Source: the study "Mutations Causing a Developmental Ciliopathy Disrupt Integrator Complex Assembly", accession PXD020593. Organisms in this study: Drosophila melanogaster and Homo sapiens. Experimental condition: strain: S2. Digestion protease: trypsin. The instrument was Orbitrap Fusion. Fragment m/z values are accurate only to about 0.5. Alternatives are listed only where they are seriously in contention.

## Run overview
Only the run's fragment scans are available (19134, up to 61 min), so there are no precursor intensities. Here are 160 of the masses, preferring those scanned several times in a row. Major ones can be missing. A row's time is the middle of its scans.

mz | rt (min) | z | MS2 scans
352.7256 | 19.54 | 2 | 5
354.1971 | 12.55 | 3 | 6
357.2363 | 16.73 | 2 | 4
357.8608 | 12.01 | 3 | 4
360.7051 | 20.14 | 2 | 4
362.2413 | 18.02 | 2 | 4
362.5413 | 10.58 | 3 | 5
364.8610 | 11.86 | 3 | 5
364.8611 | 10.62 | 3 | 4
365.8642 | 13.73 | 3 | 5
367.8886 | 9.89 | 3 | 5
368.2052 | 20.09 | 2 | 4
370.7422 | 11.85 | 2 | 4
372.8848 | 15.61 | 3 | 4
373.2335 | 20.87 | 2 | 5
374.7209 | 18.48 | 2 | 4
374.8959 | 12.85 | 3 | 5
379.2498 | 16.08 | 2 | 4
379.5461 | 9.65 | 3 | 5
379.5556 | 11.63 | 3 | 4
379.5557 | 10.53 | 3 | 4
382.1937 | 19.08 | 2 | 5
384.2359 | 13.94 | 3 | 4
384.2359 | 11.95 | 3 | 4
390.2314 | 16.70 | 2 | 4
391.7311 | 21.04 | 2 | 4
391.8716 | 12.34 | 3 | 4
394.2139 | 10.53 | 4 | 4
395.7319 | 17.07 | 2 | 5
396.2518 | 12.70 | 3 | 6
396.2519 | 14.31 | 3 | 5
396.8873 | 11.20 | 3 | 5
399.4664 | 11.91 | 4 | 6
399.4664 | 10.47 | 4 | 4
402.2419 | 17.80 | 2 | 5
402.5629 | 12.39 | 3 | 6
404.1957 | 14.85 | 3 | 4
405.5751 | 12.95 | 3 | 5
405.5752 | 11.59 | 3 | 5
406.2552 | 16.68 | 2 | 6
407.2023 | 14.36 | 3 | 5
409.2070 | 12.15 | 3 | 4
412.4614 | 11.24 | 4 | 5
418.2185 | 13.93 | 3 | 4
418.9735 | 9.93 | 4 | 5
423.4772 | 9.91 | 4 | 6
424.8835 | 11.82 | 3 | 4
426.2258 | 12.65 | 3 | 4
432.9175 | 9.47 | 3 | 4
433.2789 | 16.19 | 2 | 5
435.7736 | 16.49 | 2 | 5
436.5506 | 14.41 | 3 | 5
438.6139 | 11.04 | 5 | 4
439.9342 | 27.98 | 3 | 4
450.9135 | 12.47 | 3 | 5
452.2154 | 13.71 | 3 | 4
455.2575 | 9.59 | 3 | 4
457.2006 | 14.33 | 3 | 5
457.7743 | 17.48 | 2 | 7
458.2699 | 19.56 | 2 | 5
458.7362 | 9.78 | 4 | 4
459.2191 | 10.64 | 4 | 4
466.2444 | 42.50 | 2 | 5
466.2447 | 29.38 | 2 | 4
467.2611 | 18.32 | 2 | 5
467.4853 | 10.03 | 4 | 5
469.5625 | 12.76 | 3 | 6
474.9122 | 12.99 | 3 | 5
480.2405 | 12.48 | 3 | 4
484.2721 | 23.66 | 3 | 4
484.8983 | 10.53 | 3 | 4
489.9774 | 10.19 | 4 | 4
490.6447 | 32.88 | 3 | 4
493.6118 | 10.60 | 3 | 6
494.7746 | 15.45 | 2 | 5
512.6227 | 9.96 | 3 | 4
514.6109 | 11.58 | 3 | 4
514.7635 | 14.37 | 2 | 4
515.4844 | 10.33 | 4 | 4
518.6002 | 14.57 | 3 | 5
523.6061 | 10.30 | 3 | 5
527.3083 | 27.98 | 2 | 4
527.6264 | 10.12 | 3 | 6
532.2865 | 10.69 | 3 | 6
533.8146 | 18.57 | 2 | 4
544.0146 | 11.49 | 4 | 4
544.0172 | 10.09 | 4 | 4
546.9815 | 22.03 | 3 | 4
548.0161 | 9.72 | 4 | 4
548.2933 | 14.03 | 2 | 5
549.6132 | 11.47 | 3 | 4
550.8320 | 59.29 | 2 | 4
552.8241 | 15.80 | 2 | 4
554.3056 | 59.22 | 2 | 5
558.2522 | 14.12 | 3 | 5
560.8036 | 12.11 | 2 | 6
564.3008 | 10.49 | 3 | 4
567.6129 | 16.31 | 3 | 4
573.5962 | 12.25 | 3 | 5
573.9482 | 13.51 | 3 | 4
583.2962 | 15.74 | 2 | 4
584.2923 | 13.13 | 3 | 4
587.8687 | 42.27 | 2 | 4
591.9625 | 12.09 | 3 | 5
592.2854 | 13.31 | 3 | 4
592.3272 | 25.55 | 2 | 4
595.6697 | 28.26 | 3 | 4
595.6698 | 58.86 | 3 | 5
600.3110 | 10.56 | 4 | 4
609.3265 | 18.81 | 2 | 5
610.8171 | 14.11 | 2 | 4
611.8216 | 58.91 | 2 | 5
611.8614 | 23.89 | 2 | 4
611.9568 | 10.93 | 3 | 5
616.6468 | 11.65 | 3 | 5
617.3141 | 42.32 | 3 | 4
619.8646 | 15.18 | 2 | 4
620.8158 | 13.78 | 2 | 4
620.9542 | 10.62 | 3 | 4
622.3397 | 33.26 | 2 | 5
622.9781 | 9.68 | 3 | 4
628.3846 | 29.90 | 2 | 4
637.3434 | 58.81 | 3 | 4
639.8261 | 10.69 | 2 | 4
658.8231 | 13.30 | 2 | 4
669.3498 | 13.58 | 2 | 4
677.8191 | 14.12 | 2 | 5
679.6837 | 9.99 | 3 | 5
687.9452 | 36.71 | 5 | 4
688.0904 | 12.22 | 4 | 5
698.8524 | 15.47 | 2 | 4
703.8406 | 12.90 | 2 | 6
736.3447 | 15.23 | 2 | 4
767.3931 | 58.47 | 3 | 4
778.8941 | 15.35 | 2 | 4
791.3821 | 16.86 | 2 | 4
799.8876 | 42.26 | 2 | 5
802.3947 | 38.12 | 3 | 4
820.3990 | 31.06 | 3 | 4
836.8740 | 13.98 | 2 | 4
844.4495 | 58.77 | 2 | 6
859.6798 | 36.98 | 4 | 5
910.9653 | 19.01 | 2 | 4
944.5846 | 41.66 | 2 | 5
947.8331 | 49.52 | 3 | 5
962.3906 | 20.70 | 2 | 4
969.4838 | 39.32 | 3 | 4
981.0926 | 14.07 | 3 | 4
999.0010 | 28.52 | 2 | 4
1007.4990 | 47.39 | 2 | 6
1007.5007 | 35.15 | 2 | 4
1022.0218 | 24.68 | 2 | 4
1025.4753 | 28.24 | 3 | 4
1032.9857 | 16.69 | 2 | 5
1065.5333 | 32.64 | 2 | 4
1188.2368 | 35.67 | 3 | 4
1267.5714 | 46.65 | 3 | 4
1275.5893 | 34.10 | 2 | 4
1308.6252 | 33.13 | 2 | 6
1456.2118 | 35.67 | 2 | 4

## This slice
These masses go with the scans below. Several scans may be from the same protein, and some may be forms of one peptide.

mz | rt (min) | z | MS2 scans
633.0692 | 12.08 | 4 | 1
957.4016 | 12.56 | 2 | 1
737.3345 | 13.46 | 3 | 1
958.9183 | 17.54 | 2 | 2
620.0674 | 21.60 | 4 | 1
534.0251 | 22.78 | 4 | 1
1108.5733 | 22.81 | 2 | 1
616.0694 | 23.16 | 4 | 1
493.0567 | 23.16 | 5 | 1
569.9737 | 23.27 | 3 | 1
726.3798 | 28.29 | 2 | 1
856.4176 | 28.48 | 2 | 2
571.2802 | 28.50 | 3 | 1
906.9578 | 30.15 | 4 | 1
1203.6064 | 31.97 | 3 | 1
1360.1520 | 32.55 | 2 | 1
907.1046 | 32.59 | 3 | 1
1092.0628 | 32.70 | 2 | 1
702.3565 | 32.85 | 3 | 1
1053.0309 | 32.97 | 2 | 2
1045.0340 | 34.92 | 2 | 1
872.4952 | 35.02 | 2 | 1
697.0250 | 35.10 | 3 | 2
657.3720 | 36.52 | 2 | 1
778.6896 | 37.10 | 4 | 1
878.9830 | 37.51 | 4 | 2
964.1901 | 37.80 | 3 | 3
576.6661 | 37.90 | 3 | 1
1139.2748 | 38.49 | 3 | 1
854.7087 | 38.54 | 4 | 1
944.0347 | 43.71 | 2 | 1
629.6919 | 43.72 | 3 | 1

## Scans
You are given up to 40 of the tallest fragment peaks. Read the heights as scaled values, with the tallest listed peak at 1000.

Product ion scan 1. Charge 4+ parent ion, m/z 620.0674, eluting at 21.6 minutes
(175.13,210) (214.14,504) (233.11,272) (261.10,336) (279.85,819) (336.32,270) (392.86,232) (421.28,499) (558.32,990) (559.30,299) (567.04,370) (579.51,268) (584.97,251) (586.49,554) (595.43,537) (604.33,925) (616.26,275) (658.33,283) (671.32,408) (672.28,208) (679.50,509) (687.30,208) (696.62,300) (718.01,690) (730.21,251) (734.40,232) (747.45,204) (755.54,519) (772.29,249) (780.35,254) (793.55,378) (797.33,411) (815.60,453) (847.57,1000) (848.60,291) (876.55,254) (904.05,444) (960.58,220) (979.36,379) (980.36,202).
Top hit: VNIDHM(ox)HRPFTEAEILHVFR
Confidence: 0.99
Protein: Integrator complex subunit 2 (IntS2, Q9VX31)
Ions assigned: y1 175.13, b2 214.14, y4(2+) 279.85, y5(2+) 336.32, y6(2+) 392.86, y3 421.28, y4 558.32, y4 13C 559.30, y14(3+) 584.97, y5 671.32, y5 13C 672.28, y16(3+) 679.50, y17(3+) 718.01, y12(2+) 730.21, b12(2+) 747.45, y18(3+) 755.54, y19(3+) 793.55, b14(2+) 847.57, y14(2+) 876.55, b15(2+) 904.05, b16(2+) 960.58

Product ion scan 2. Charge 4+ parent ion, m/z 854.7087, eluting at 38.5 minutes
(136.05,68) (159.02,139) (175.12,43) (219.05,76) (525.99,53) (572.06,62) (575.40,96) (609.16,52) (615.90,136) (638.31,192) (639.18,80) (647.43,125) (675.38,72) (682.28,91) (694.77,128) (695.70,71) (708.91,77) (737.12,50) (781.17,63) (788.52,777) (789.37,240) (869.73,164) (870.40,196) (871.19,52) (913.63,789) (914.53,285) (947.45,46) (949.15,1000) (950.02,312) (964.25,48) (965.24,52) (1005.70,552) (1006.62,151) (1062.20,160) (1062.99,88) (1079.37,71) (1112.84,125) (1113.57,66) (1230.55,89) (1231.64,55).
Top hit: VFC(cam)AMQNLDITLLASYPEAEIRPVLPSLVR
Confidence: 0.90
Protein: Integrator complex subunit 2 (IntS2, Q9VX31)
Ions assigned: immonium Y 136.05, y1 175.12, a2 219.05, y10(2+) 575.40, b5 609.16, b11(2+) 647.43, y12(2+) 675.38, b6 737.12, y14(2+) 788.52, y15(2+) 870.40, y16(2+) 913.63, b8-NH3 947.45, y17(2+) 949.15, b8 964.25, y18(2+) 1005.70, y19(2+) 1062.20, b9 1079.37, y20(2+) 1112.84

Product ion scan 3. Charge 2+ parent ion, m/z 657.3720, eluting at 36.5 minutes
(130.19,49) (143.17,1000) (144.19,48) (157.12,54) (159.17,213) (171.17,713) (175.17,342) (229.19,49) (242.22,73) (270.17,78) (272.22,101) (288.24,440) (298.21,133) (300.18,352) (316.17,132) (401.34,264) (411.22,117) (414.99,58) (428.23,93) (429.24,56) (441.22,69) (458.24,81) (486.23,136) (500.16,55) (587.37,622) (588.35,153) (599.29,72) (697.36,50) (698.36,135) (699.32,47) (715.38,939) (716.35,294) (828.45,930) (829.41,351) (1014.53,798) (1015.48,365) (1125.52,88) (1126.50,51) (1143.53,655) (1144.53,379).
Top hit: AVEWLQWLIR
Confidence: 0.99
Protein: Integrator complex subunit 2 (IntS2, Q9VX31)
Ions assigned: a2 143.17, y1-H2O 157.12, immonium W 159.17, b2 171.17, y1 175.17, y2-H2O 270.17, a3 272.22, y2 288.24, b3 300.18, y3 401.34, y6(2+) 414.99, a4 458.24, b4 486.23, y4 587.37, y4 13C 588.35, b5 599.29, y5-H2O 697.36, y5-NH3 698.36, y5-NH3 13C 699.32, y5 715.38, y5 13C 716.35, y6 828.45, y6 13C 829.41, y7 1014.53, y7 13C 1015.48, y8 1143.53, y8 13C 1144.53

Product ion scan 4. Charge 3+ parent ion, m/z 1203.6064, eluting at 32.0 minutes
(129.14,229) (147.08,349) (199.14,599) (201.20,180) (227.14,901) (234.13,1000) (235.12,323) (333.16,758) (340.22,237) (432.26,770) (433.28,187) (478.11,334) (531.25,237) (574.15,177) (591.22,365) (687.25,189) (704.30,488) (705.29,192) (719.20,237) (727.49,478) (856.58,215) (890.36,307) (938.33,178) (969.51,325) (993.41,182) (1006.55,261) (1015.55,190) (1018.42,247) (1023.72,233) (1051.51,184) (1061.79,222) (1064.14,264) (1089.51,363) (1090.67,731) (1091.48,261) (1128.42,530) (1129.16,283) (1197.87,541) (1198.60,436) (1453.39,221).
Top hit: LIISNYPHLSMVDDWLEEHNLAQGNSTVVVSK
Confidence: 0.99
Protein: Integrator complex subunit 2 (IntS2, Q9VX31)
Ions assigned: y1-H2O 129.14, y1 147.08, a2 199.14, b2 227.14, y2 234.13, y3 333.16, b3 340.22, y4 432.26, y4 13C 433.28, y5 531.25, b6-NH3 687.25, b6 704.30, b6 13C 705.29, y14(2+) 727.49, y16(2+) 856.58, y9 890.36, b8 938.33, y26(3+) 969.51, b26(3+) 993.41, y10 1018.42, y27(3+) 1023.72, b9 1051.51, y28(3+) 1061.79, y11 1089.51, y29(3+) 1090.67, y30(3+) 1128.42, prec-H2O(3+) 1197.87, y26(2+) 1453.39

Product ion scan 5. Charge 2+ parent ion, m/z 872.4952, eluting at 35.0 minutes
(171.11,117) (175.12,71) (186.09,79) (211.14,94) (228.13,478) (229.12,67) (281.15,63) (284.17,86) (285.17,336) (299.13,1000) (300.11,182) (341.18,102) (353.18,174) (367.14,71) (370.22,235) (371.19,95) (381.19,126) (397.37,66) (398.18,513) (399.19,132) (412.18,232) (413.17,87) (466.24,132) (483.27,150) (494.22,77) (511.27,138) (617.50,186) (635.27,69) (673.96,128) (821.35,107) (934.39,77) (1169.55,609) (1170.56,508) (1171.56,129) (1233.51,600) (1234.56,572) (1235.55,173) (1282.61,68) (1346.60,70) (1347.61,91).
Top hit: LNAVLPTTLWIM(ox)SLR
Confidence: 0.99
Protein: Integrator complex subunit 2 (IntS2, Q9VX31)
Ions assigned: y1 175.12, b2-NH3 211.14, b2 228.13, b3-H2O 281.15, b3 299.13, a4 370.22, b4-NH3 381.19, b4 398.18, b4 13C 399.19, a5 483.27, b5-NH3 494.22, b5 511.27, y10(2+) 617.50, y5 635.27, y11(2+) 673.96, y6 821.35, y7 934.39, y10 1233.51, y10 13C 1234.56, y11 1346.60

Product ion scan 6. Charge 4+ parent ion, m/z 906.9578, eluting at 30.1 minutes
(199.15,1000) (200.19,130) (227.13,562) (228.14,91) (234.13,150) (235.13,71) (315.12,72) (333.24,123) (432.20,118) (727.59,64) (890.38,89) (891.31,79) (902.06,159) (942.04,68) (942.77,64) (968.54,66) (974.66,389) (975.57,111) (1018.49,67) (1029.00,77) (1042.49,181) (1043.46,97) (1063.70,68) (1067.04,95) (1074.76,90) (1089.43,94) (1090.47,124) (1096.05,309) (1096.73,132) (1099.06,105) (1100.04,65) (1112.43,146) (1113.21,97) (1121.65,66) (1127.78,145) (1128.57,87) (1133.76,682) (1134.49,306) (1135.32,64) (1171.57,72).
Relative to scan 4, this peptide measures about 16.00 Da heavier. Shared peaks include scan 4's b2, y2, y3, y4, y9, y10, y11 and y14(2+). Shifted by that mass, divided by the ion's charge: that scan's y26(3+) to 974.66, y27(3+) to 1029.00, y28(3+) to 1067.04, y29(3+) to 1096.05, y30(3+) to 1133.76.
Top hit: LIISNYPHLSM(ox)VDDWLEEHNLAQGNSTVVVSK
Confidence: 0.90
Protein: Integrator complex subunit 2 (IntS2, Q9VX31)
Ions assigned: a2 199.15, b2 227.13, y2 234.13, y3-H2O 315.12, y3 333.24, y4 432.20, y14(2+) 727.59, y9 890.38, y25(3+) 942.04, y26(3+) 974.66, y10 1018.49, y27(3+) 1029.00, y19(2+) 1063.70, y28(3+) 1067.04, y11 1089.43, y29(3+) 1096.05, y20-NH3(2+) or y20-H2O(2+) 1112.43, y30(3+) 1133.76, y31(3+) 1171.57

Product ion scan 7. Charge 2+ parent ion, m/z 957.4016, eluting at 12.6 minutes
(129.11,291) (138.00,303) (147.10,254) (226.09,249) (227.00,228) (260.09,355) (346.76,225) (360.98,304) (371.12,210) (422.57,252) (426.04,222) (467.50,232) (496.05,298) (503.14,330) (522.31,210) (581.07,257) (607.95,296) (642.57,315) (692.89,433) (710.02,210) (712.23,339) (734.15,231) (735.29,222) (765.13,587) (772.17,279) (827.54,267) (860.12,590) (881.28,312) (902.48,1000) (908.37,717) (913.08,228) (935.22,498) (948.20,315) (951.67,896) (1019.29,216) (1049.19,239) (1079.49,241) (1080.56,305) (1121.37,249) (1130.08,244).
Top hit: DSNSTTASAGSAVSSDDGER
Confidence: 0.60
Protein: AT-rich binding protein (ATbp, Q86P48), if the peptide is right
Ions assigned: y3 360.98, y7 765.13, y9 935.22, prec-H2O(2+) 948.20, y11 1079.49, a13 1121.37

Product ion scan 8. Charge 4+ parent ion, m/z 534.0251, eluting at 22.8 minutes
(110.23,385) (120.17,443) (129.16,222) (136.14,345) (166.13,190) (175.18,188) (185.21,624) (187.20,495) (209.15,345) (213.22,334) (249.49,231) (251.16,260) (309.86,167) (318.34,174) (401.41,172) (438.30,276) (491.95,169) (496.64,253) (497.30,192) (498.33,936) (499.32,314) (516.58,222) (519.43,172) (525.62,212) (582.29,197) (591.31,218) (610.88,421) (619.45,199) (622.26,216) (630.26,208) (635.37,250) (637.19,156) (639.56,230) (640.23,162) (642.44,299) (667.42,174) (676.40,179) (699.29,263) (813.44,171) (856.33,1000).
Top hit: AHHYHNDYLSLFHPLLR
Confidence: 0.99
Protein: Integrator complex subunit 2 (IntS2, Q9VX31)
Ions assigned: immonium H 110.23, immonium F 120.17, immonium Y 136.14, y1 175.18, b2 209.15, y5(2+) or a3 318.34, y3 401.41, b7(2+) 438.30, y8(2+) 491.95, y4 498.33, y4 13C 499.32, b10-H2O(2+) 610.88, y10(2+) 630.26, y5 635.37, y15(3+) 642.44, b11-H2O(2+) 667.42, b11(2+) 676.40

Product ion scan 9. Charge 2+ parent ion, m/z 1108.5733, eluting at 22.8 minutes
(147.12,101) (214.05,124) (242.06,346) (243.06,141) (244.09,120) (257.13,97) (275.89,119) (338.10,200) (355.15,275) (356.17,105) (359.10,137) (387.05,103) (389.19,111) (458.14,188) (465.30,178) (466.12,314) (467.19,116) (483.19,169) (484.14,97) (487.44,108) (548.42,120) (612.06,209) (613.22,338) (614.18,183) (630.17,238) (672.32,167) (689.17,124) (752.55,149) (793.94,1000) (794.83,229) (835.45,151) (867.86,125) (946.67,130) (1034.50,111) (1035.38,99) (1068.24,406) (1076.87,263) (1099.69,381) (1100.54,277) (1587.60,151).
Top hit: QLLQM(ox)PPETQAQYGQQLVK
Confidence: 0.99
Protein: Integrator complex subunit 2 (IntS2, Q9VX31)
Ions assigned: y1 147.12, a2 214.05, b2 242.06, b3-NH3 338.10, b3 355.15, y3 359.10, b4-H2O 465.30, b4-NH3 466.12, b4-NH3 13C 467.19, b4 483.19, y4 487.44, b5-NH3 613.22, b5 630.17, y6 672.32, y14(2+) 793.94, y7 835.45, y15(2+) 867.86, y9 1034.50, prec-H2O(2+) 1099.69

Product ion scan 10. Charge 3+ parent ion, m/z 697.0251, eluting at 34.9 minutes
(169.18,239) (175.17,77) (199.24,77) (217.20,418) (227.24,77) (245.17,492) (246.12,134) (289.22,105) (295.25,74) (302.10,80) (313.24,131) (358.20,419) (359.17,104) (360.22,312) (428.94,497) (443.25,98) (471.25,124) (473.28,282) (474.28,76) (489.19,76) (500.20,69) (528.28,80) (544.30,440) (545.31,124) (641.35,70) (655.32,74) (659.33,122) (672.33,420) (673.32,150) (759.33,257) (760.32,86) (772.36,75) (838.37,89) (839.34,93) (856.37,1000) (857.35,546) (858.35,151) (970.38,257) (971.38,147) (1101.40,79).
Top hit: LMLLMGLSEMNPSQALANR
Confidence: 0.99
Protein: Integrator complex subunit 2 (IntS2, Q9VX31)
Ions assigned: y1 175.17, a2 217.20, b2 245.17, y2 289.22, b3 358.20, b3 13C 359.17, y3 360.22, y8(2+) 428.94, a4 443.25, b4 471.25, y4 473.28, y4 13C 474.28, y5 544.30, y5 13C 545.31, b6-H2O 641.35, y6-NH3 655.32, b6 or y12(2+) 659.33, y6 672.33, y6 13C 673.32, y7 759.33, y7 13C 760.32, b7 772.36, y8-H2O 838.37, y8-NH3 839.34, y8 856.37, y8 13C 857.35, y9 970.38, y9 13C 971.38

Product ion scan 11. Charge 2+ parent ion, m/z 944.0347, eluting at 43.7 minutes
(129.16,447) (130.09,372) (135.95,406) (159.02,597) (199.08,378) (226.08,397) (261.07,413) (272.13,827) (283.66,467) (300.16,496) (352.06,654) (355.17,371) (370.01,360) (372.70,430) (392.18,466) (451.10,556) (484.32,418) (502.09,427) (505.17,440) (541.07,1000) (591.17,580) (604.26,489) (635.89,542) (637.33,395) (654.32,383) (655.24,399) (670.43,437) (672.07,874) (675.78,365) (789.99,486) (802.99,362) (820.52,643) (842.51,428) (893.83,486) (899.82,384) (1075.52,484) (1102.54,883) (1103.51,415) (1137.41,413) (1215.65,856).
Top hit: SAITEGLIGILSQVLMNK
Confidence: 0.99
Protein: Serine/threonine-protein kinase mTor (mTor, Q9VK45)
Ions assigned: b2 159.02, y2 261.07, b3 272.13, b4-H2O 355.17, y3 392.18, b5 502.09, y4 505.17, y5 604.26, b7-H2O 654.32, b9 842.51, y10 1102.54, y10 13C 1103.51, y11 1215.65

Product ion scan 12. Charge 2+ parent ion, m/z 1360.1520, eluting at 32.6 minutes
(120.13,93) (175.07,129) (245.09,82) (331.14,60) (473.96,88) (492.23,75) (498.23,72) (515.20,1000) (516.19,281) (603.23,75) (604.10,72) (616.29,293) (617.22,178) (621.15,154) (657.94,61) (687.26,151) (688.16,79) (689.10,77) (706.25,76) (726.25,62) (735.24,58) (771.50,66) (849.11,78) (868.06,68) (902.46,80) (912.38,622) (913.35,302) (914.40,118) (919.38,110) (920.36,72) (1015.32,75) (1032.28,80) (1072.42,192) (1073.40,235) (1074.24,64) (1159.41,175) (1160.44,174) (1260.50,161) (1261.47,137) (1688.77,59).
Top hit: FNDDEINALSQLVTSC(cam)PQATPSGVR
Confidence: 0.99
Protein: Integrator complex subunit 2 (IntS2, Q9VX31)
Ions assigned: y1 175.07, b2-NH3 245.09, y3 331.14, b4-H2O 473.96, b4 492.23, y5-NH3 498.23, y5 515.20, y5 13C 516.19, b5-H2O 603.23, y6 616.29, b5 621.15, y7 687.26, y7 13C 688.16, a6 706.25, b8-NH3 902.46, y9 912.38, y9 13C 913.35, b8 919.38, b8 13C 920.36, b9-NH3 1015.32, b9 1032.28, y10 1072.42, y11 1159.41, y12 1260.50, y12 13C 1261.47

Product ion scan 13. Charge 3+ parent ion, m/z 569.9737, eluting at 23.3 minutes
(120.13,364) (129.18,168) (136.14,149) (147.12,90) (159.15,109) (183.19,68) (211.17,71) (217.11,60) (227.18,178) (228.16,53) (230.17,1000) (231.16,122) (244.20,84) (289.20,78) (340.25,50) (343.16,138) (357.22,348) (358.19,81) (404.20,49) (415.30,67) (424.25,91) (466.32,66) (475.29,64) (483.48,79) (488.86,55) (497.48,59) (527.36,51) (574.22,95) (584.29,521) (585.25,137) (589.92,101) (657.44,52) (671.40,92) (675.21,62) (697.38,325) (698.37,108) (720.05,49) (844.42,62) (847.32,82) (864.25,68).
Top hit: QKEYSNNFLGGLPLK
Confidence: 0.99
Protein: Integrator complex subunit 2 (IntS2, Q9VX31)
Ions assigned: immonium F 120.13, b2(2+) or y1-H2O 129.18, immonium Y 136.14, y1 147.12, y3 357.22, y5 527.36, y6 584.29, y6 13C 585.25, y7 697.38, y7 13C 698.37, y8 844.42, b7-NH3 847.32, b7 864.25

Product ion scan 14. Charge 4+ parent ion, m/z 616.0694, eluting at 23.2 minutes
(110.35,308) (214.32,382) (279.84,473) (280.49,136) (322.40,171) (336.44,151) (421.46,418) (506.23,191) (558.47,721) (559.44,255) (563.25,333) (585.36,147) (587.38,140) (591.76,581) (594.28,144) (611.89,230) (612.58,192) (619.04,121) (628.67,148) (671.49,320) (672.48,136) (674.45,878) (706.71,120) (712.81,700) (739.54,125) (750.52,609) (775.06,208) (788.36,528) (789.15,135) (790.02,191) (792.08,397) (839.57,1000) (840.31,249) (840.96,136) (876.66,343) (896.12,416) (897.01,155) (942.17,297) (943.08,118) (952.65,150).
Against scan 1, this peptide measures about 15.99 Da lighter. Shared peaks include that scan's b2, y3, y4, y4(2+), y5, y5(2+) and y14(2+). Shifted by that mass, divided by the ion's charge: that scan's b12(2+) to 739.54, b14(2+) to 839.57, b15(2+) to 896.12, b16(2+) to 952.65, y16(3+) to 674.45.
Top hit: VNIDHMHRPFTEAEILHVFR
Confidence: 0.99
Protein: Integrator complex subunit 2 (IntS2, Q9VX31)
Ions assigned: immonium H 110.35, b2 214.32, y4(2+) 279.84, y2 322.40, y5(2+) 336.44, y3 421.46, y4 558.47, y4 13C 559.44, prec-H2O(4+) 611.89, y15(3+) 628.67, y5 671.49, y5 13C 672.48, y16(3+) 674.45, y17(3+) 712.81, b12(2+) 739.54, y18(3+) 750.52, b13(2+) 775.06, y19(3+) 788.36, b14(2+) 839.57, y14(2+) 876.66, b15(2+) 896.12, y15(2+) 942.17, b16(2+) 952.65

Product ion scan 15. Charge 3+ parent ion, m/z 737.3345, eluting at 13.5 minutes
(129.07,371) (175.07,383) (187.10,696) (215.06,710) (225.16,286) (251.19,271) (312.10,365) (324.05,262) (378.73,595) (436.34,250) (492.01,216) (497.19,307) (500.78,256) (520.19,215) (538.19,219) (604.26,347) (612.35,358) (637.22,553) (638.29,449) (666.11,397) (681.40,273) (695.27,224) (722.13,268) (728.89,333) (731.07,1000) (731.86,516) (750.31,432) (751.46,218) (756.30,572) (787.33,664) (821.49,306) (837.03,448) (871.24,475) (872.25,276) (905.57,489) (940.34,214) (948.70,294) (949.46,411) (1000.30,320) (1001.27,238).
Top hit: DVVSHVIANC(cam)DEDGSDGKHR
Confidence: 0.99
Protein: Integrator complex subunit 2 (IntS2, Q9VX31)
Ions assigned: y1 175.07, a2 187.10, b2 215.06, y2 312.10, y7(2+) 378.73, y8(2+) 436.34, y4 497.19, y9(2+) 500.78, b5-H2O 520.19, b5 538.19, y16(3+) 604.26, y5 612.35, b6 637.22, y18(3+) 666.11, y12(2+) 695.27, y13(2+) 731.07, b7 750.31, b7 13C 751.46, y7 756.30, y14(2+) 787.33, b8 821.49, y15(2+) 837.03, y8 871.24, y8 13C 872.25, y16(2+) 905.57, y17-NH3(2+) or y17-H2O(2+) 940.34, y17(2+) 948.70, y9 1000.30, y9 13C 1001.27

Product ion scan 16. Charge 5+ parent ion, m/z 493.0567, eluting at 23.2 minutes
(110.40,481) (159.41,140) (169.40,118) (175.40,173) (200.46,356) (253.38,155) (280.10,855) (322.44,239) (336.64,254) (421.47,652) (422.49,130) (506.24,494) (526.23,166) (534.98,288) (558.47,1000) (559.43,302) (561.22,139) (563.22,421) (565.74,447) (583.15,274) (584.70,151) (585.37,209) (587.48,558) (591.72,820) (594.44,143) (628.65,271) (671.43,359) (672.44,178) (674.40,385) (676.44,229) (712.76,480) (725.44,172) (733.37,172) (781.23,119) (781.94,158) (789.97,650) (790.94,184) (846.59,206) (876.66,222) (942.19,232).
Same neutral mass as scan 14, at another charge and at about the same time. Shared peaks include that scan's y4(2+), y5, y5(2+), y14(2+), y15(2+), y15(3+), y16(3+) and y17(3+).
Top hit: VNIDHMHRPFTEAEILHVFR
Confidence: 0.90
Protein: Integrator complex subunit 2 (IntS2, Q9VX31)
Ions assigned: immonium H 110.40, y1 175.40, y4(2+) 280.10, y2 322.44, y5(2+) 336.64, y3 421.47, y3 13C 422.49, y4 558.47, y4 13C 559.43, y15(3+) 628.65, y5 671.43, y5 13C 672.44, y16(3+) 674.40, y17(3+) 712.76, y14(2+) 876.66, y15(2+) 942.19

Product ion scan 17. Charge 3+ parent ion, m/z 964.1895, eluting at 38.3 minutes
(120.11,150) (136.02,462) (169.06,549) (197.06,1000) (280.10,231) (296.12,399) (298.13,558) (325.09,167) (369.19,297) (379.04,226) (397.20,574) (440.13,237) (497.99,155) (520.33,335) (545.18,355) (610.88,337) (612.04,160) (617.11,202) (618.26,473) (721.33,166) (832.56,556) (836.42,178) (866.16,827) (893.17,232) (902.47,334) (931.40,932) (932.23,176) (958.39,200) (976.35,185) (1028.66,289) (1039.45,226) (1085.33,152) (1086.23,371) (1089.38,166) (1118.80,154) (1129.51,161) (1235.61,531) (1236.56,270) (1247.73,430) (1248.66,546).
Top hit: VPVTPNLNGTILC(cam)YLPVHC(cam)IQQLLK
Confidence: 0.90
Protein: Integrator complex subunit 2 (IntS2, Q9VX31)
Ions assigned: immonium Y 136.02, a2 169.06, b2 197.06, b3 296.12, a4 369.19, b4 397.20, y8(2+) 520.33, y10(2+) 618.26, b7 721.33, y13(2+) 836.42, y22(3+) 866.16, y14(2+) 893.17, y7 902.47, y24(3+) 931.40, prec-H2O(3+) 958.39, b10-NH3 976.35, y17(2+) 1028.66, y8 1039.45, y18(2+) 1085.33, y10 1235.61, y10 13C 1236.56, y21(2+) 1247.73

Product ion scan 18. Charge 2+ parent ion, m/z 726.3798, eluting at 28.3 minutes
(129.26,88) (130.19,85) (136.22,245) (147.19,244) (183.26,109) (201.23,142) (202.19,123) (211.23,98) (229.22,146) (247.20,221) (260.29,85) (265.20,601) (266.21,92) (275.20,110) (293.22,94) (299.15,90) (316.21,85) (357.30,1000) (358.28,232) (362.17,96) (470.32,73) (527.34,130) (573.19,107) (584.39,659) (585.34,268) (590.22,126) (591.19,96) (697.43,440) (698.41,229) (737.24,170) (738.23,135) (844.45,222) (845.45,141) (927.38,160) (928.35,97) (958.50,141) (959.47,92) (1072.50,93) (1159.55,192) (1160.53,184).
Against scan 13, this peptide measures about 256.15 Da lighter. Shared peaks include that scan's y1, y3, y5, y6, y7 and y8.
Top hit: EYSNNFLGGLPLK
Confidence: 0.99
Protein: Integrator complex subunit 2 (IntS2, Q9VX31)
Ions assigned: immonium Y 136.22, y1 147.19, y2 260.29, a2 265.20, b2-H2O 275.20, b2 293.22, y3 357.30, y3 13C 358.28, b3-H2O 362.17, y4 470.32, y5 527.34, y6 584.39, y6 13C 585.34, b5-H2O 590.22, y7 697.43, y7 13C 698.41, b6-H2O 737.24, y8 844.45, y8 13C 845.45, y9 958.50, y9 13C 959.47, y10 1072.50, y11 1159.55

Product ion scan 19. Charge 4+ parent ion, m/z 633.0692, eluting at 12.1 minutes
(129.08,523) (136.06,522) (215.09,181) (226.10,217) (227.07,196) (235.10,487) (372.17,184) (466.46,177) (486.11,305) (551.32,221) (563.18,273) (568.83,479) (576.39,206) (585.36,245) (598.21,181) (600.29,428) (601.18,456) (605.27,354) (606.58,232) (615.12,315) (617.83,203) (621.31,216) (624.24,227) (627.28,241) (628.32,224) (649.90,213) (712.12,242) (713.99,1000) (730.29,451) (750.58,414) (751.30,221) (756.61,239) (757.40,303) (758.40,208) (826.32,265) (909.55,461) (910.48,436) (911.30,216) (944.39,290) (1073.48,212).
Top hit: VYQPSHPAHPAAHPQGPPPPGAYR
Confidence: 0.90
Protein: Histone gene-specific epigenetic repressor in late S phase, isoform A (Hers, Q9VWC0)
Ions assigned: immonium Y 136.06, a2 235.10, y5 563.18, y11(2+) 568.83, y18(3+) 606.58, b18(3+) 624.24, b6 712.12, y21(3+) 713.99, y22(3+) or y15(2+) 756.61, y7 757.40, y18(2+) 909.55

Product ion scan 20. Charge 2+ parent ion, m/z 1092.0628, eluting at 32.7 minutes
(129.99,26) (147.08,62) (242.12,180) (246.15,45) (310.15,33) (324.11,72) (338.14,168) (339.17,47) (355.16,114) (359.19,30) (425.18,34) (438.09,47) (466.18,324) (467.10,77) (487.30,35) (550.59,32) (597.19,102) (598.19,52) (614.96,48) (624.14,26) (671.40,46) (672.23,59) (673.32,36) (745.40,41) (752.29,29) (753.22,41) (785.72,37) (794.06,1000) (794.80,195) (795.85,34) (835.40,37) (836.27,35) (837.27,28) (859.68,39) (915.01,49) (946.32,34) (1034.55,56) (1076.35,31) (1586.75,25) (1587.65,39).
Compared with scan 9, the neutral mass is about 33.02 Da lighter. The peaks in common include that scan's y1, y3, y4, y6, y7, y9 and y14(2+). Shifted by that mass: that scan's b5 to 597.19.
Top hit: (pyro)-QLLQMPPETQAQYGQQLVK
Confidence: 0.99
Protein: Integrator complex subunit 2 (IntS2, Q9VX31)
Ions assigned: y1-NH3 129.99, y1 147.08, y2 246.15, a3 310.15, b3 338.14, y3 359.19, a4 438.09, b4 466.18, b4 13C 467.10, y4 487.30, b5 597.19, b5 13C 598.19, y6 672.23, y13(2+) 745.40, y14(2+) 794.06, y7 835.40, y9 1034.55, y14 1586.75

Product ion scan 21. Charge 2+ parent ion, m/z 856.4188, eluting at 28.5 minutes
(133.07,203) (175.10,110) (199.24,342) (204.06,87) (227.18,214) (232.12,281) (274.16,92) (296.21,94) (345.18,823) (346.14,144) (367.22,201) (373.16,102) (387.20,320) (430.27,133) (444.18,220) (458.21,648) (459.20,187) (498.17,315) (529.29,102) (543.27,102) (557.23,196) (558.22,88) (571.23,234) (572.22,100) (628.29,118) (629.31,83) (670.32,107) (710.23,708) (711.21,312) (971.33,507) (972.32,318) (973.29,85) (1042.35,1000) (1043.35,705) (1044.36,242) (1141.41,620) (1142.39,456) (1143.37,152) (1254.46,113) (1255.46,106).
Top hit: IIC(cam)ALVANFPDC(cam)YR
Confidence: 0.99
Protein: Integrator complex subunit 2 (IntS2, Q9VX31)
Ions assigned: y1 175.10, a2 199.24, b2 227.18, b3 387.20, a4 430.27, b4 458.21, b4 13C 459.20, y3 498.17, a5 543.27, b5 571.23, b5 13C 572.22, y10(2+) 628.29, b6 670.32, y5 710.23, y5 13C 711.21, y7 971.33, y7 13C 972.32, y8 1042.35, y8 13C 1043.35, y9 1141.41, y9 13C 1142.39, y10 1254.46, y10 13C 1255.46

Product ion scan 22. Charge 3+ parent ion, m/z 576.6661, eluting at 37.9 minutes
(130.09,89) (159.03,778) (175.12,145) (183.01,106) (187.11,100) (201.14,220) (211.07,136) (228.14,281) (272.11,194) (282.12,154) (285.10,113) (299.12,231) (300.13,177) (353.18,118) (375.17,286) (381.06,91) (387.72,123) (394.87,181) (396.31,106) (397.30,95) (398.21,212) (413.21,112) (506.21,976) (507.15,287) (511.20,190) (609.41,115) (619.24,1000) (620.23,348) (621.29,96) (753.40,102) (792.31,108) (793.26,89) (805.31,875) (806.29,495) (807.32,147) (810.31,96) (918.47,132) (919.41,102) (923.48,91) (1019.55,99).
Compared with scan 5, this peptide measures about 16.00 Da lighter. Shared peaks include that scan's b2, b3, b4, b5 and y1. Moved by the same mass, divided by the ion's charge: that scan's y5 to 619.24, y6 to 805.31, y7 to 918.47, y10(2+) to 609.41.
Top hit: LNAVLPTTLWIMSLR
Confidence: 0.99
Protein: Integrator complex subunit 2 (IntS2, Q9VX31)
Ions assigned: immonium W 159.03, y1 175.12, b2-NH3 211.07, b2 228.14, b3-NH3 282.12, b3 299.12, y3 375.17, b4 398.21, y4 506.21, y4 13C 507.15, b5 511.20, y10(2+) 609.41, y5 619.24, y5 13C 620.23, y6 805.31, y6 13C 806.29, b8 810.31, y7 918.47, b9 923.48, y8 1019.55

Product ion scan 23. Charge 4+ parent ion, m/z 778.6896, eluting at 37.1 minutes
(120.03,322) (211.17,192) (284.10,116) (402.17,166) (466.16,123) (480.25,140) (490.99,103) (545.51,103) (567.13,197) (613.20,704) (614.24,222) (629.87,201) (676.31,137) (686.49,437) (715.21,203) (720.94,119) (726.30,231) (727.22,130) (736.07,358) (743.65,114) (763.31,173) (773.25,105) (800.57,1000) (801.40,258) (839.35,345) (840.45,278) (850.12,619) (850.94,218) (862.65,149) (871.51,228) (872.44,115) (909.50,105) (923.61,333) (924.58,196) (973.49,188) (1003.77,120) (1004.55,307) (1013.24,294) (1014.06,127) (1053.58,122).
Top hit: SSVRPVHPVMPALVEVFVNTLIIPNPTGK
Confidence: 0.99
Protein: Integrator complex subunit 2 (IntS2, Q9VX31)
Ions assigned: immonium F 120.03, y4 402.17, b9(2+) 480.25, b14(3+) 490.99, b16(3+) 567.13, y6 613.20, y6 13C 614.24, b12(2+) 629.87, b13(2+) 686.49, b20(3+) 720.94, y7 726.30, y7 13C 727.22, b14(2+) 736.07, b7 763.31, b15(2+) 800.57, y8 839.35, b16(2+) 850.12, y24(3+) or y16-NH3(2+) 862.65, b17(2+) 923.61, b18(2+) 973.49, y10 1053.58

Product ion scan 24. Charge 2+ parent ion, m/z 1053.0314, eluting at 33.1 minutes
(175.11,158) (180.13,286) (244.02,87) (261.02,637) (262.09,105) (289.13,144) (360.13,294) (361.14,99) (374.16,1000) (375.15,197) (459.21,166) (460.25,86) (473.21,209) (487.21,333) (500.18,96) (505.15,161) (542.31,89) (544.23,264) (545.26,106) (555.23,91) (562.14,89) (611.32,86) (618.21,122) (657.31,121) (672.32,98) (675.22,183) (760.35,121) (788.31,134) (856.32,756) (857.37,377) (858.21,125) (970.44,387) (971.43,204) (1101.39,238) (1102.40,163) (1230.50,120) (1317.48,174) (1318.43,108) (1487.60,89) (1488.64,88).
Relative to scan 10, this peptide measures about 15.99 Da heavier. Shared peaks include scan 10's y1, y2, y3, y4, y5, y6, y8 and y9. Moved by the same mass: that scan's b2 to 261.02, b3 to 374.16, b4 to 487.21, b7 to 788.31.
Top hit: LM(ox)LLMGLSEMNPSQALANR
Confidence: 0.99
Protein: Integrator complex subunit 2 (IntS2, Q9VX31)
Ions assigned: y1 175.11, b2 261.02, y2 289.13, y3 360.13, y3 13C 361.14, b3 374.16, b3 13C 375.15, a4 459.21, y4 473.21, b4 487.21, y10-H2O(2+) 542.31, y5 544.23, y5 13C 545.26, b5 618.21, b6-H2O 657.31, y6 672.32, b6 675.22, a7 760.35, b7 788.31, y8 856.32, y8 13C 857.37, y9 970.44, y9 13C 971.43, y10 1101.39, y10 13C 1102.40, y11 1230.50, y12 1317.48, y12 13C 1318.43, y14 1487.60, y14 13C 1488.64

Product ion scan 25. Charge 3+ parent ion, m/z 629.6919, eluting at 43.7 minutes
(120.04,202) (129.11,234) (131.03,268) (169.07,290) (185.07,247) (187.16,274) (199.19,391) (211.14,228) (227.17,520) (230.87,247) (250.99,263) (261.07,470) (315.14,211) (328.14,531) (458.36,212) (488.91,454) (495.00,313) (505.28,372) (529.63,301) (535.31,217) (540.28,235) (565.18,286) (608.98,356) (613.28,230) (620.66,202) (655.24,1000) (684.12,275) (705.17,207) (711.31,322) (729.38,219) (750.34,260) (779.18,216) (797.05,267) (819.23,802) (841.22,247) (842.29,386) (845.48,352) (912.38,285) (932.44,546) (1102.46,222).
The same neutral mass as scan 11, at another charge and at about the same time. The peaks in common include that scan's b9, y2, y4 and y10.
Top hit: SAITEGLIGILSQVLMNK
Confidence: 0.90
Protein: Serine/threonine-protein kinase mTor (mTor, Q9VK45)
Ions assigned: y1-H2O 129.11, a2 or y2(2+) 131.03, b4(2+) 187.16, y2 261.07, y4 505.28, b11(2+) 535.31, y7 819.23, b9 842.29, y8 932.44, y10 1102.46

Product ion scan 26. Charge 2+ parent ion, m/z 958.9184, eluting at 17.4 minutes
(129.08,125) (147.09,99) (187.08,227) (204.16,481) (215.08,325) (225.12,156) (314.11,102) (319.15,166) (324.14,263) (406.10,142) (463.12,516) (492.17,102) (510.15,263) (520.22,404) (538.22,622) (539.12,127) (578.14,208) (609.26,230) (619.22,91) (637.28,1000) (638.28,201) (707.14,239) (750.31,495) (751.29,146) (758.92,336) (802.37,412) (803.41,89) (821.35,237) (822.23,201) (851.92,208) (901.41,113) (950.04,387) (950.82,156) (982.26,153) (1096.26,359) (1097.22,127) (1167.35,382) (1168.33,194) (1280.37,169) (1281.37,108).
Against scan 15, the neutral mass is about 293.16 Da lighter. The peaks in common include that scan's b2, b5, b6, b7 and b8. Moved by the same mass: that scan's y4 to 204.16 (y2 here), y5 to 319.15 (y3 here), y7 to 463.12 (y5 here), y8 to 578.14 (y6 here), y9 to 707.14 (y7 here).
Top hit: DVVSHVIANC(cam)DEDGSDGK
Confidence: 0.99
Protein: Integrator complex subunit 2 (IntS2, Q9VX31)
Ions assigned: y1-H2O 129.08, y1 147.09, a2 or y2-NH3 187.08, y2 204.16, b2 215.08, b3 314.11, y3 319.15, y4 406.10, y5 463.12, a5 510.15, b5-H2O 520.22, b5 538.22, b5 13C 539.12, y6 578.14, a6 609.26, b6-H2O 619.22, b6 637.28, b6 13C 638.28, y7 707.14, b7 750.31, b7 13C 751.29, y14(2+) 758.92, y15(2+) 802.37, b8 821.35, y8 822.23, y16(2+) 851.92, y17(2+) 901.41, prec-H2O(2+) 950.04, y9 982.26, y10 1096.26, y10 13C 1097.22, y11 1167.35, y11 13C 1168.33, y12 1280.37, y12 13C 1281.37

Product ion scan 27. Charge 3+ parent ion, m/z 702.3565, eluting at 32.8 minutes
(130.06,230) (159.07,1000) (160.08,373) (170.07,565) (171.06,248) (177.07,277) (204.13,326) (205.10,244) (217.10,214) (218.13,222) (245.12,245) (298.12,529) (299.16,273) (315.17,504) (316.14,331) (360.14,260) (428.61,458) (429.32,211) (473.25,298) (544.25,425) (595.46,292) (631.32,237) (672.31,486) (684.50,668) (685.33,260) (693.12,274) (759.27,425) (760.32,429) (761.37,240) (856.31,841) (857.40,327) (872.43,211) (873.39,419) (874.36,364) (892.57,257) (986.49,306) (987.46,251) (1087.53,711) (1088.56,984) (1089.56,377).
The same neutral mass as scan 24, at another charge and at about the same time. A modification may sit on another residue here, which would move the fragments between the two sites. The peaks in common include scan 24's y3, y4, y5, y6 and y8.
Top hit: LMLLM(ox)GLSEMNPSQALANR
Confidence: 0.85
Next best: LMLLMGLSEM(ox)NPSQALANR (confidence 0.05)
The doubt is over which residue is modified.
Protein: Integrator complex subunit 2 (IntS2, Q9VX31)
Ions assigned (best match): a2 217.10, b2 245.12, y3 360.14, y4 473.25, y5 544.25, y6 672.31, y7 759.27, y8 856.31, y8 13C 857.40, b16(2+) 873.39, b9-H2O 986.49

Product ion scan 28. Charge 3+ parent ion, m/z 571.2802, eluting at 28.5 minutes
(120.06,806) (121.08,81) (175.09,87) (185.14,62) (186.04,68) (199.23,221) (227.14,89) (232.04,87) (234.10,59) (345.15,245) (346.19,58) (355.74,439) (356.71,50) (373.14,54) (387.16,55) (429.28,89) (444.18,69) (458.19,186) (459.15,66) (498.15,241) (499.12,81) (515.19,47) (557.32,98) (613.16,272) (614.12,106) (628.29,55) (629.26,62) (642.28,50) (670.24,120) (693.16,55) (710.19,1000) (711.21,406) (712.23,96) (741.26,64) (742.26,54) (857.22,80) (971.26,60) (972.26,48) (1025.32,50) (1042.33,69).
The same neutral mass as scan 21, at another charge and at about the same time. Recurring here: that scan's b3, b4, b6, y1, y3, y5, y7 and y8.
Top hit: IIC(cam)ALVANFPDC(cam)YR
Confidence: 0.99
Protein: Integrator complex subunit 2 (IntS2, Q9VX31)
Ions assigned: immonium F 120.06, y1 175.09, b2 227.14, y5(2+) 355.74, b3 387.16, y6(2+) 429.28, b4 458.19, b4 13C 459.15, y3 498.15, y3 13C 499.12, y4 613.16, y4 13C 614.12, a6 642.28, b6 670.24, y5-NH3 693.16, y5 710.19, y5 13C 711.21, b7 741.26, y6 857.22, y7 971.26, y8-NH3 1025.32, y8 1042.33

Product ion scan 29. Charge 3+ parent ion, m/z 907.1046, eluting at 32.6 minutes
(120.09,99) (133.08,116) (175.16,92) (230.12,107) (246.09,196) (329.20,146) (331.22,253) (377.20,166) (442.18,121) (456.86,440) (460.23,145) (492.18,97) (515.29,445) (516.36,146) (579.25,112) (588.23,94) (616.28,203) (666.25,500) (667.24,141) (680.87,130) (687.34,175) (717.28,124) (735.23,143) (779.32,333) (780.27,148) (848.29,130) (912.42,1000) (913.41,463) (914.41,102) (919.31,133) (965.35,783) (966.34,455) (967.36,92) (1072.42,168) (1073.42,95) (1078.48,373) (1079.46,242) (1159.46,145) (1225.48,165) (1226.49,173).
The same neutral mass as scan 12, at another charge and at about the same time. Shared peaks include scan 12's y1, y3, y5, y6, y7, y9, y10 and y11.
Top hit: FNDDEINALSQLVTSC(cam)PQATPSGVR
Confidence: 0.98
Protein: Integrator complex subunit 2 (IntS2, Q9VX31)
Ions assigned: immonium F 120.09, y1 175.16, y3 331.22, b3 377.20, y9(2+) 456.86, b8(2+) 460.23, b4 492.18, y5 515.29, y5 13C 516.36, y6 616.28, y7 687.34, b6-NH3 717.28, b7 848.29, y9 912.42, y9 13C 913.41, b8 919.31, y10 1072.42, y10 13C 1073.42, y11 1159.46

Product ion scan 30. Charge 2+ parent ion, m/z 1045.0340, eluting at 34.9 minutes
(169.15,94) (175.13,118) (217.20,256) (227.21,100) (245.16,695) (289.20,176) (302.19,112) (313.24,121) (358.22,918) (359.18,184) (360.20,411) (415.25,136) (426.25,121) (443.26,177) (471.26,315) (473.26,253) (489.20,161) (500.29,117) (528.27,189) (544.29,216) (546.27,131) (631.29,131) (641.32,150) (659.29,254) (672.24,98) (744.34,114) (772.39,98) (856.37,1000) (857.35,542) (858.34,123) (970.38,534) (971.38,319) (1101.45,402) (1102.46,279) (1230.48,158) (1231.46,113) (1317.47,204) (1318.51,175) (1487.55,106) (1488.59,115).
Same neutral mass as scan 10, in a different charge state and at about the same time. The peaks in common include scan 10's y1, y2, y3, y4, y5, y6, y8 and y9.
Top hit: LMLLMGLSEMNPSQALANR
Confidence: 0.99
Protein: Integrator complex subunit 2 (IntS2, Q9VX31)
Ions assigned: y1 175.13, a2 217.20, b2-H2O 227.21, b2 245.16, y2 289.20, b3 358.22, b3 13C 359.18, y3 360.20, a4 443.26, b4 471.26, y4 473.26, y5 544.29, a6 631.29, b6-H2O 641.32, b6 659.29, y6 672.24, a7 or y14(2+) 744.34, b7 772.39, y8 856.37, y8 13C 857.35, y9 970.38, y9 13C 971.38, y10 1101.45, y10 13C 1102.46, y11 1230.48, y11 13C 1231.46, y12 1317.47, y12 13C 1318.51, y14 1487.55, y14 13C 1488.59

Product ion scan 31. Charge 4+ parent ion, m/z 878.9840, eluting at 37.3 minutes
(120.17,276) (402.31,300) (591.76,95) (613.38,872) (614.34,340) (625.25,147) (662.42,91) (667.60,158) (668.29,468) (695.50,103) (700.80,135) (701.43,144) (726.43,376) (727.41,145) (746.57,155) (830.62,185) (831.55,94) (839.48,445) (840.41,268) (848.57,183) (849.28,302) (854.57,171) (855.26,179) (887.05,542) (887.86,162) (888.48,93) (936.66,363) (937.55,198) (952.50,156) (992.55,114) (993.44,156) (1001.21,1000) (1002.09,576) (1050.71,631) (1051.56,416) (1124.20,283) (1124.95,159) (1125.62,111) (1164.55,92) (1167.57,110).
Against scan 23, the neutral mass is about 401.18 Da heavier. Recurring here: scan 23's y4, y6, y7 and y8. Shifted by that mass, divided by the ion's charge: that scan's b7 to 1164.55 (b10 here), b12(2+) to 830.62 (b15(2+) here), b13(2+) to 887.05 (b16(2+) here), b14(2+) to 936.66 (b17(2+) here), b15(2+) to 1001.21 (b18(2+) here).
Top hit: QIC(cam)SSVRPVHPVMPALVEVFVNTLIIPNPTGK
Confidence: 0.90
Protein: Integrator complex subunit 2 (IntS2, Q9VX31)
Ions assigned: immonium F 120.17, y4 402.31, b16(3+) 591.76, y6 613.38, y6 13C 614.34, b19(3+) 700.80, y7 726.43, y7 13C 727.41, b13(2+) 746.57, b15(2+) 830.62, y8 839.48, y8 13C 840.41, b23(3+) 854.57, b16(2+) 887.05, b17(2+) 936.66, y9 952.50, b18(2+) 1001.21, b19(2+) 1050.71, b20(2+) 1124.20, b10 1164.55, y11 1167.57

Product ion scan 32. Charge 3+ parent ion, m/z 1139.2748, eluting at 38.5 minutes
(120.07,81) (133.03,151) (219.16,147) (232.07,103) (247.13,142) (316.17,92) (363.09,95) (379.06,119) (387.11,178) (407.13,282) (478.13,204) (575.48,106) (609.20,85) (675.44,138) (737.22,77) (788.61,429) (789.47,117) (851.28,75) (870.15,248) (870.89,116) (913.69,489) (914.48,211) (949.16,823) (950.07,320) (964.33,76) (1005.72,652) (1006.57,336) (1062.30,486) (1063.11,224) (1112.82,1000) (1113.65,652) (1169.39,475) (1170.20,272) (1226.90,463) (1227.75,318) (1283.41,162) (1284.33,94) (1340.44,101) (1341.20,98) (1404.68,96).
The same neutral mass as scan 2, at another charge and at about the same time. The peaks in common include scan 2's y12(2+), y14(2+), y15(2+), y16(2+), y17(2+), y18(2+), y19(2+) and y20(2+).
Top hit: VFC(cam)AMQNLDITLLASYPEAEIRPVLPSLVR
Confidence: 0.99
Protein: Integrator complex subunit 2 (IntS2, Q9VX31)
Ions assigned: immonium F 120.07, a2 219.16, b2 247.13, a3 379.06, y3 387.11, b3 407.13, b4 478.13, y10(2+) 575.48, b5 609.20, y12(2+) 675.44, b6 737.22, y14(2+) 788.61, b7 851.28, y15(2+) 870.15, y16(2+) 913.69, y17(2+) 949.16, b8 964.33, y18(2+) 1005.72, y19(2+) 1062.30, y20(2+) 1112.82, y21(2+) 1169.39, y22(2+) 1226.90, y23(2+) 1283.41, y24(2+) 1340.44, y25(2+) 1404.68

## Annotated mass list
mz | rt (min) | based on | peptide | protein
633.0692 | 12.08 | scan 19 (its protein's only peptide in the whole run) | VYQPSHPAHPAAHPQGPPPPGAYR | Hers (rests on one peptide)
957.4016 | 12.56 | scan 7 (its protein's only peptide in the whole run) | DSNSTTASAGSAVSSDDGER (uncertain) | ATbp, if the peptide is right (rests on one peptide)
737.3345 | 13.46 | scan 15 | DVVSHVIANC(cam)DEDGSDGKHR | IntS2
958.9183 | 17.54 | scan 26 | DVVSHVIANC(cam)DEDGSDGK | IntS2
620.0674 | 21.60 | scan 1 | VNIDHM(ox)HRPFTEAEILHVFR | IntS2
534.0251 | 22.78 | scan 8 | AHHYHNDYLSLFHPLLR | IntS2
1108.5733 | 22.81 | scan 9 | QLLQM(ox)PPETQAQYGQQLVK | IntS2
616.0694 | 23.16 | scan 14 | VNIDHMHRPFTEAEILHVFR | IntS2
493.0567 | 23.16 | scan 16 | VNIDHMHRPFTEAEILHVFR | IntS2
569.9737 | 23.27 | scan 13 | QKEYSNNFLGGLPLK | IntS2
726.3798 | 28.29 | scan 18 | EYSNNFLGGLPLK | IntS2
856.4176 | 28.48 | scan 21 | IIC(cam)ALVANFPDC(cam)YR | IntS2
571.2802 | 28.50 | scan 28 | IIC(cam)ALVANFPDC(cam)YR | IntS2
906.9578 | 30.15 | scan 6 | LIISNYPHLSM(ox)VDDWLEEHNLAQGNSTVVVSK | IntS2
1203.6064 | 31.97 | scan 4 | LIISNYPHLSMVDDWLEEHNLAQGNSTVVVSK | IntS2
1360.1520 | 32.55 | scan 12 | FNDDEINALSQLVTSC(cam)PQATPSGVR | IntS2
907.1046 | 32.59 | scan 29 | FNDDEINALSQLVTSC(cam)PQATPSGVR | IntS2
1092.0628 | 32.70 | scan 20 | (pyro)-QLLQMPPETQAQYGQQLVK | IntS2
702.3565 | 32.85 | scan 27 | LMLLM(ox)GLSEMNPSQALANR (site uncertain) | IntS2
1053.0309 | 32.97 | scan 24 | LM(ox)LLMGLSEMNPSQALANR | IntS2
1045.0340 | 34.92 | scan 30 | LMLLMGLSEMNPSQALANR | IntS2
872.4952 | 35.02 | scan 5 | LNAVLPTTLWIM(ox)SLR | IntS2
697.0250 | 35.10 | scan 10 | LMLLMGLSEMNPSQALANR | IntS2
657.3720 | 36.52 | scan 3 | AVEWLQWLIR | IntS2
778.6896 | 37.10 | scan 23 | SSVRPVHPVMPALVEVFVNTLIIPNPTGK | IntS2
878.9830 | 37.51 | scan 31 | QIC(cam)SSVRPVHPVMPALVEVFVNTLIIPNPTGK | IntS2
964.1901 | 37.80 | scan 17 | VPVTPNLNGTILC(cam)YLPVHC(cam)IQQLLK | IntS2
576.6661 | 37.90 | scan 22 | LNAVLPTTLWIMSLR | IntS2
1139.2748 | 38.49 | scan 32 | VFC(cam)AMQNLDITLLASYPEAEIRPVLPSLVR | IntS2
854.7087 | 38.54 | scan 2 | VFC(cam)AMQNLDITLLASYPEAEIRPVLPSLVR | IntS2
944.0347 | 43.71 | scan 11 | SAITEGLIGILSQVLMNK | mTor
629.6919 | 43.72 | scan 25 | SAITEGLIGILSQVLMNK | mTor

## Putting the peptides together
- Scans 1, 2, 3, 4, 5, 6, 8, 9, 10, 12, 13, 14, 15, 16, 17, 18, 20, 21, 22, 23, 24, 26, 27, 28, 29, 30, 31 and 32: 17 peptides of Integrator complex subunit 2 (IntS2, Q9VX31). These scans cover residues 12-41, 196-248, 352-376, 401-410, 487-511, 529-580, 638-652, 658-706, 734-752 and 777-791 of its 1105 residues.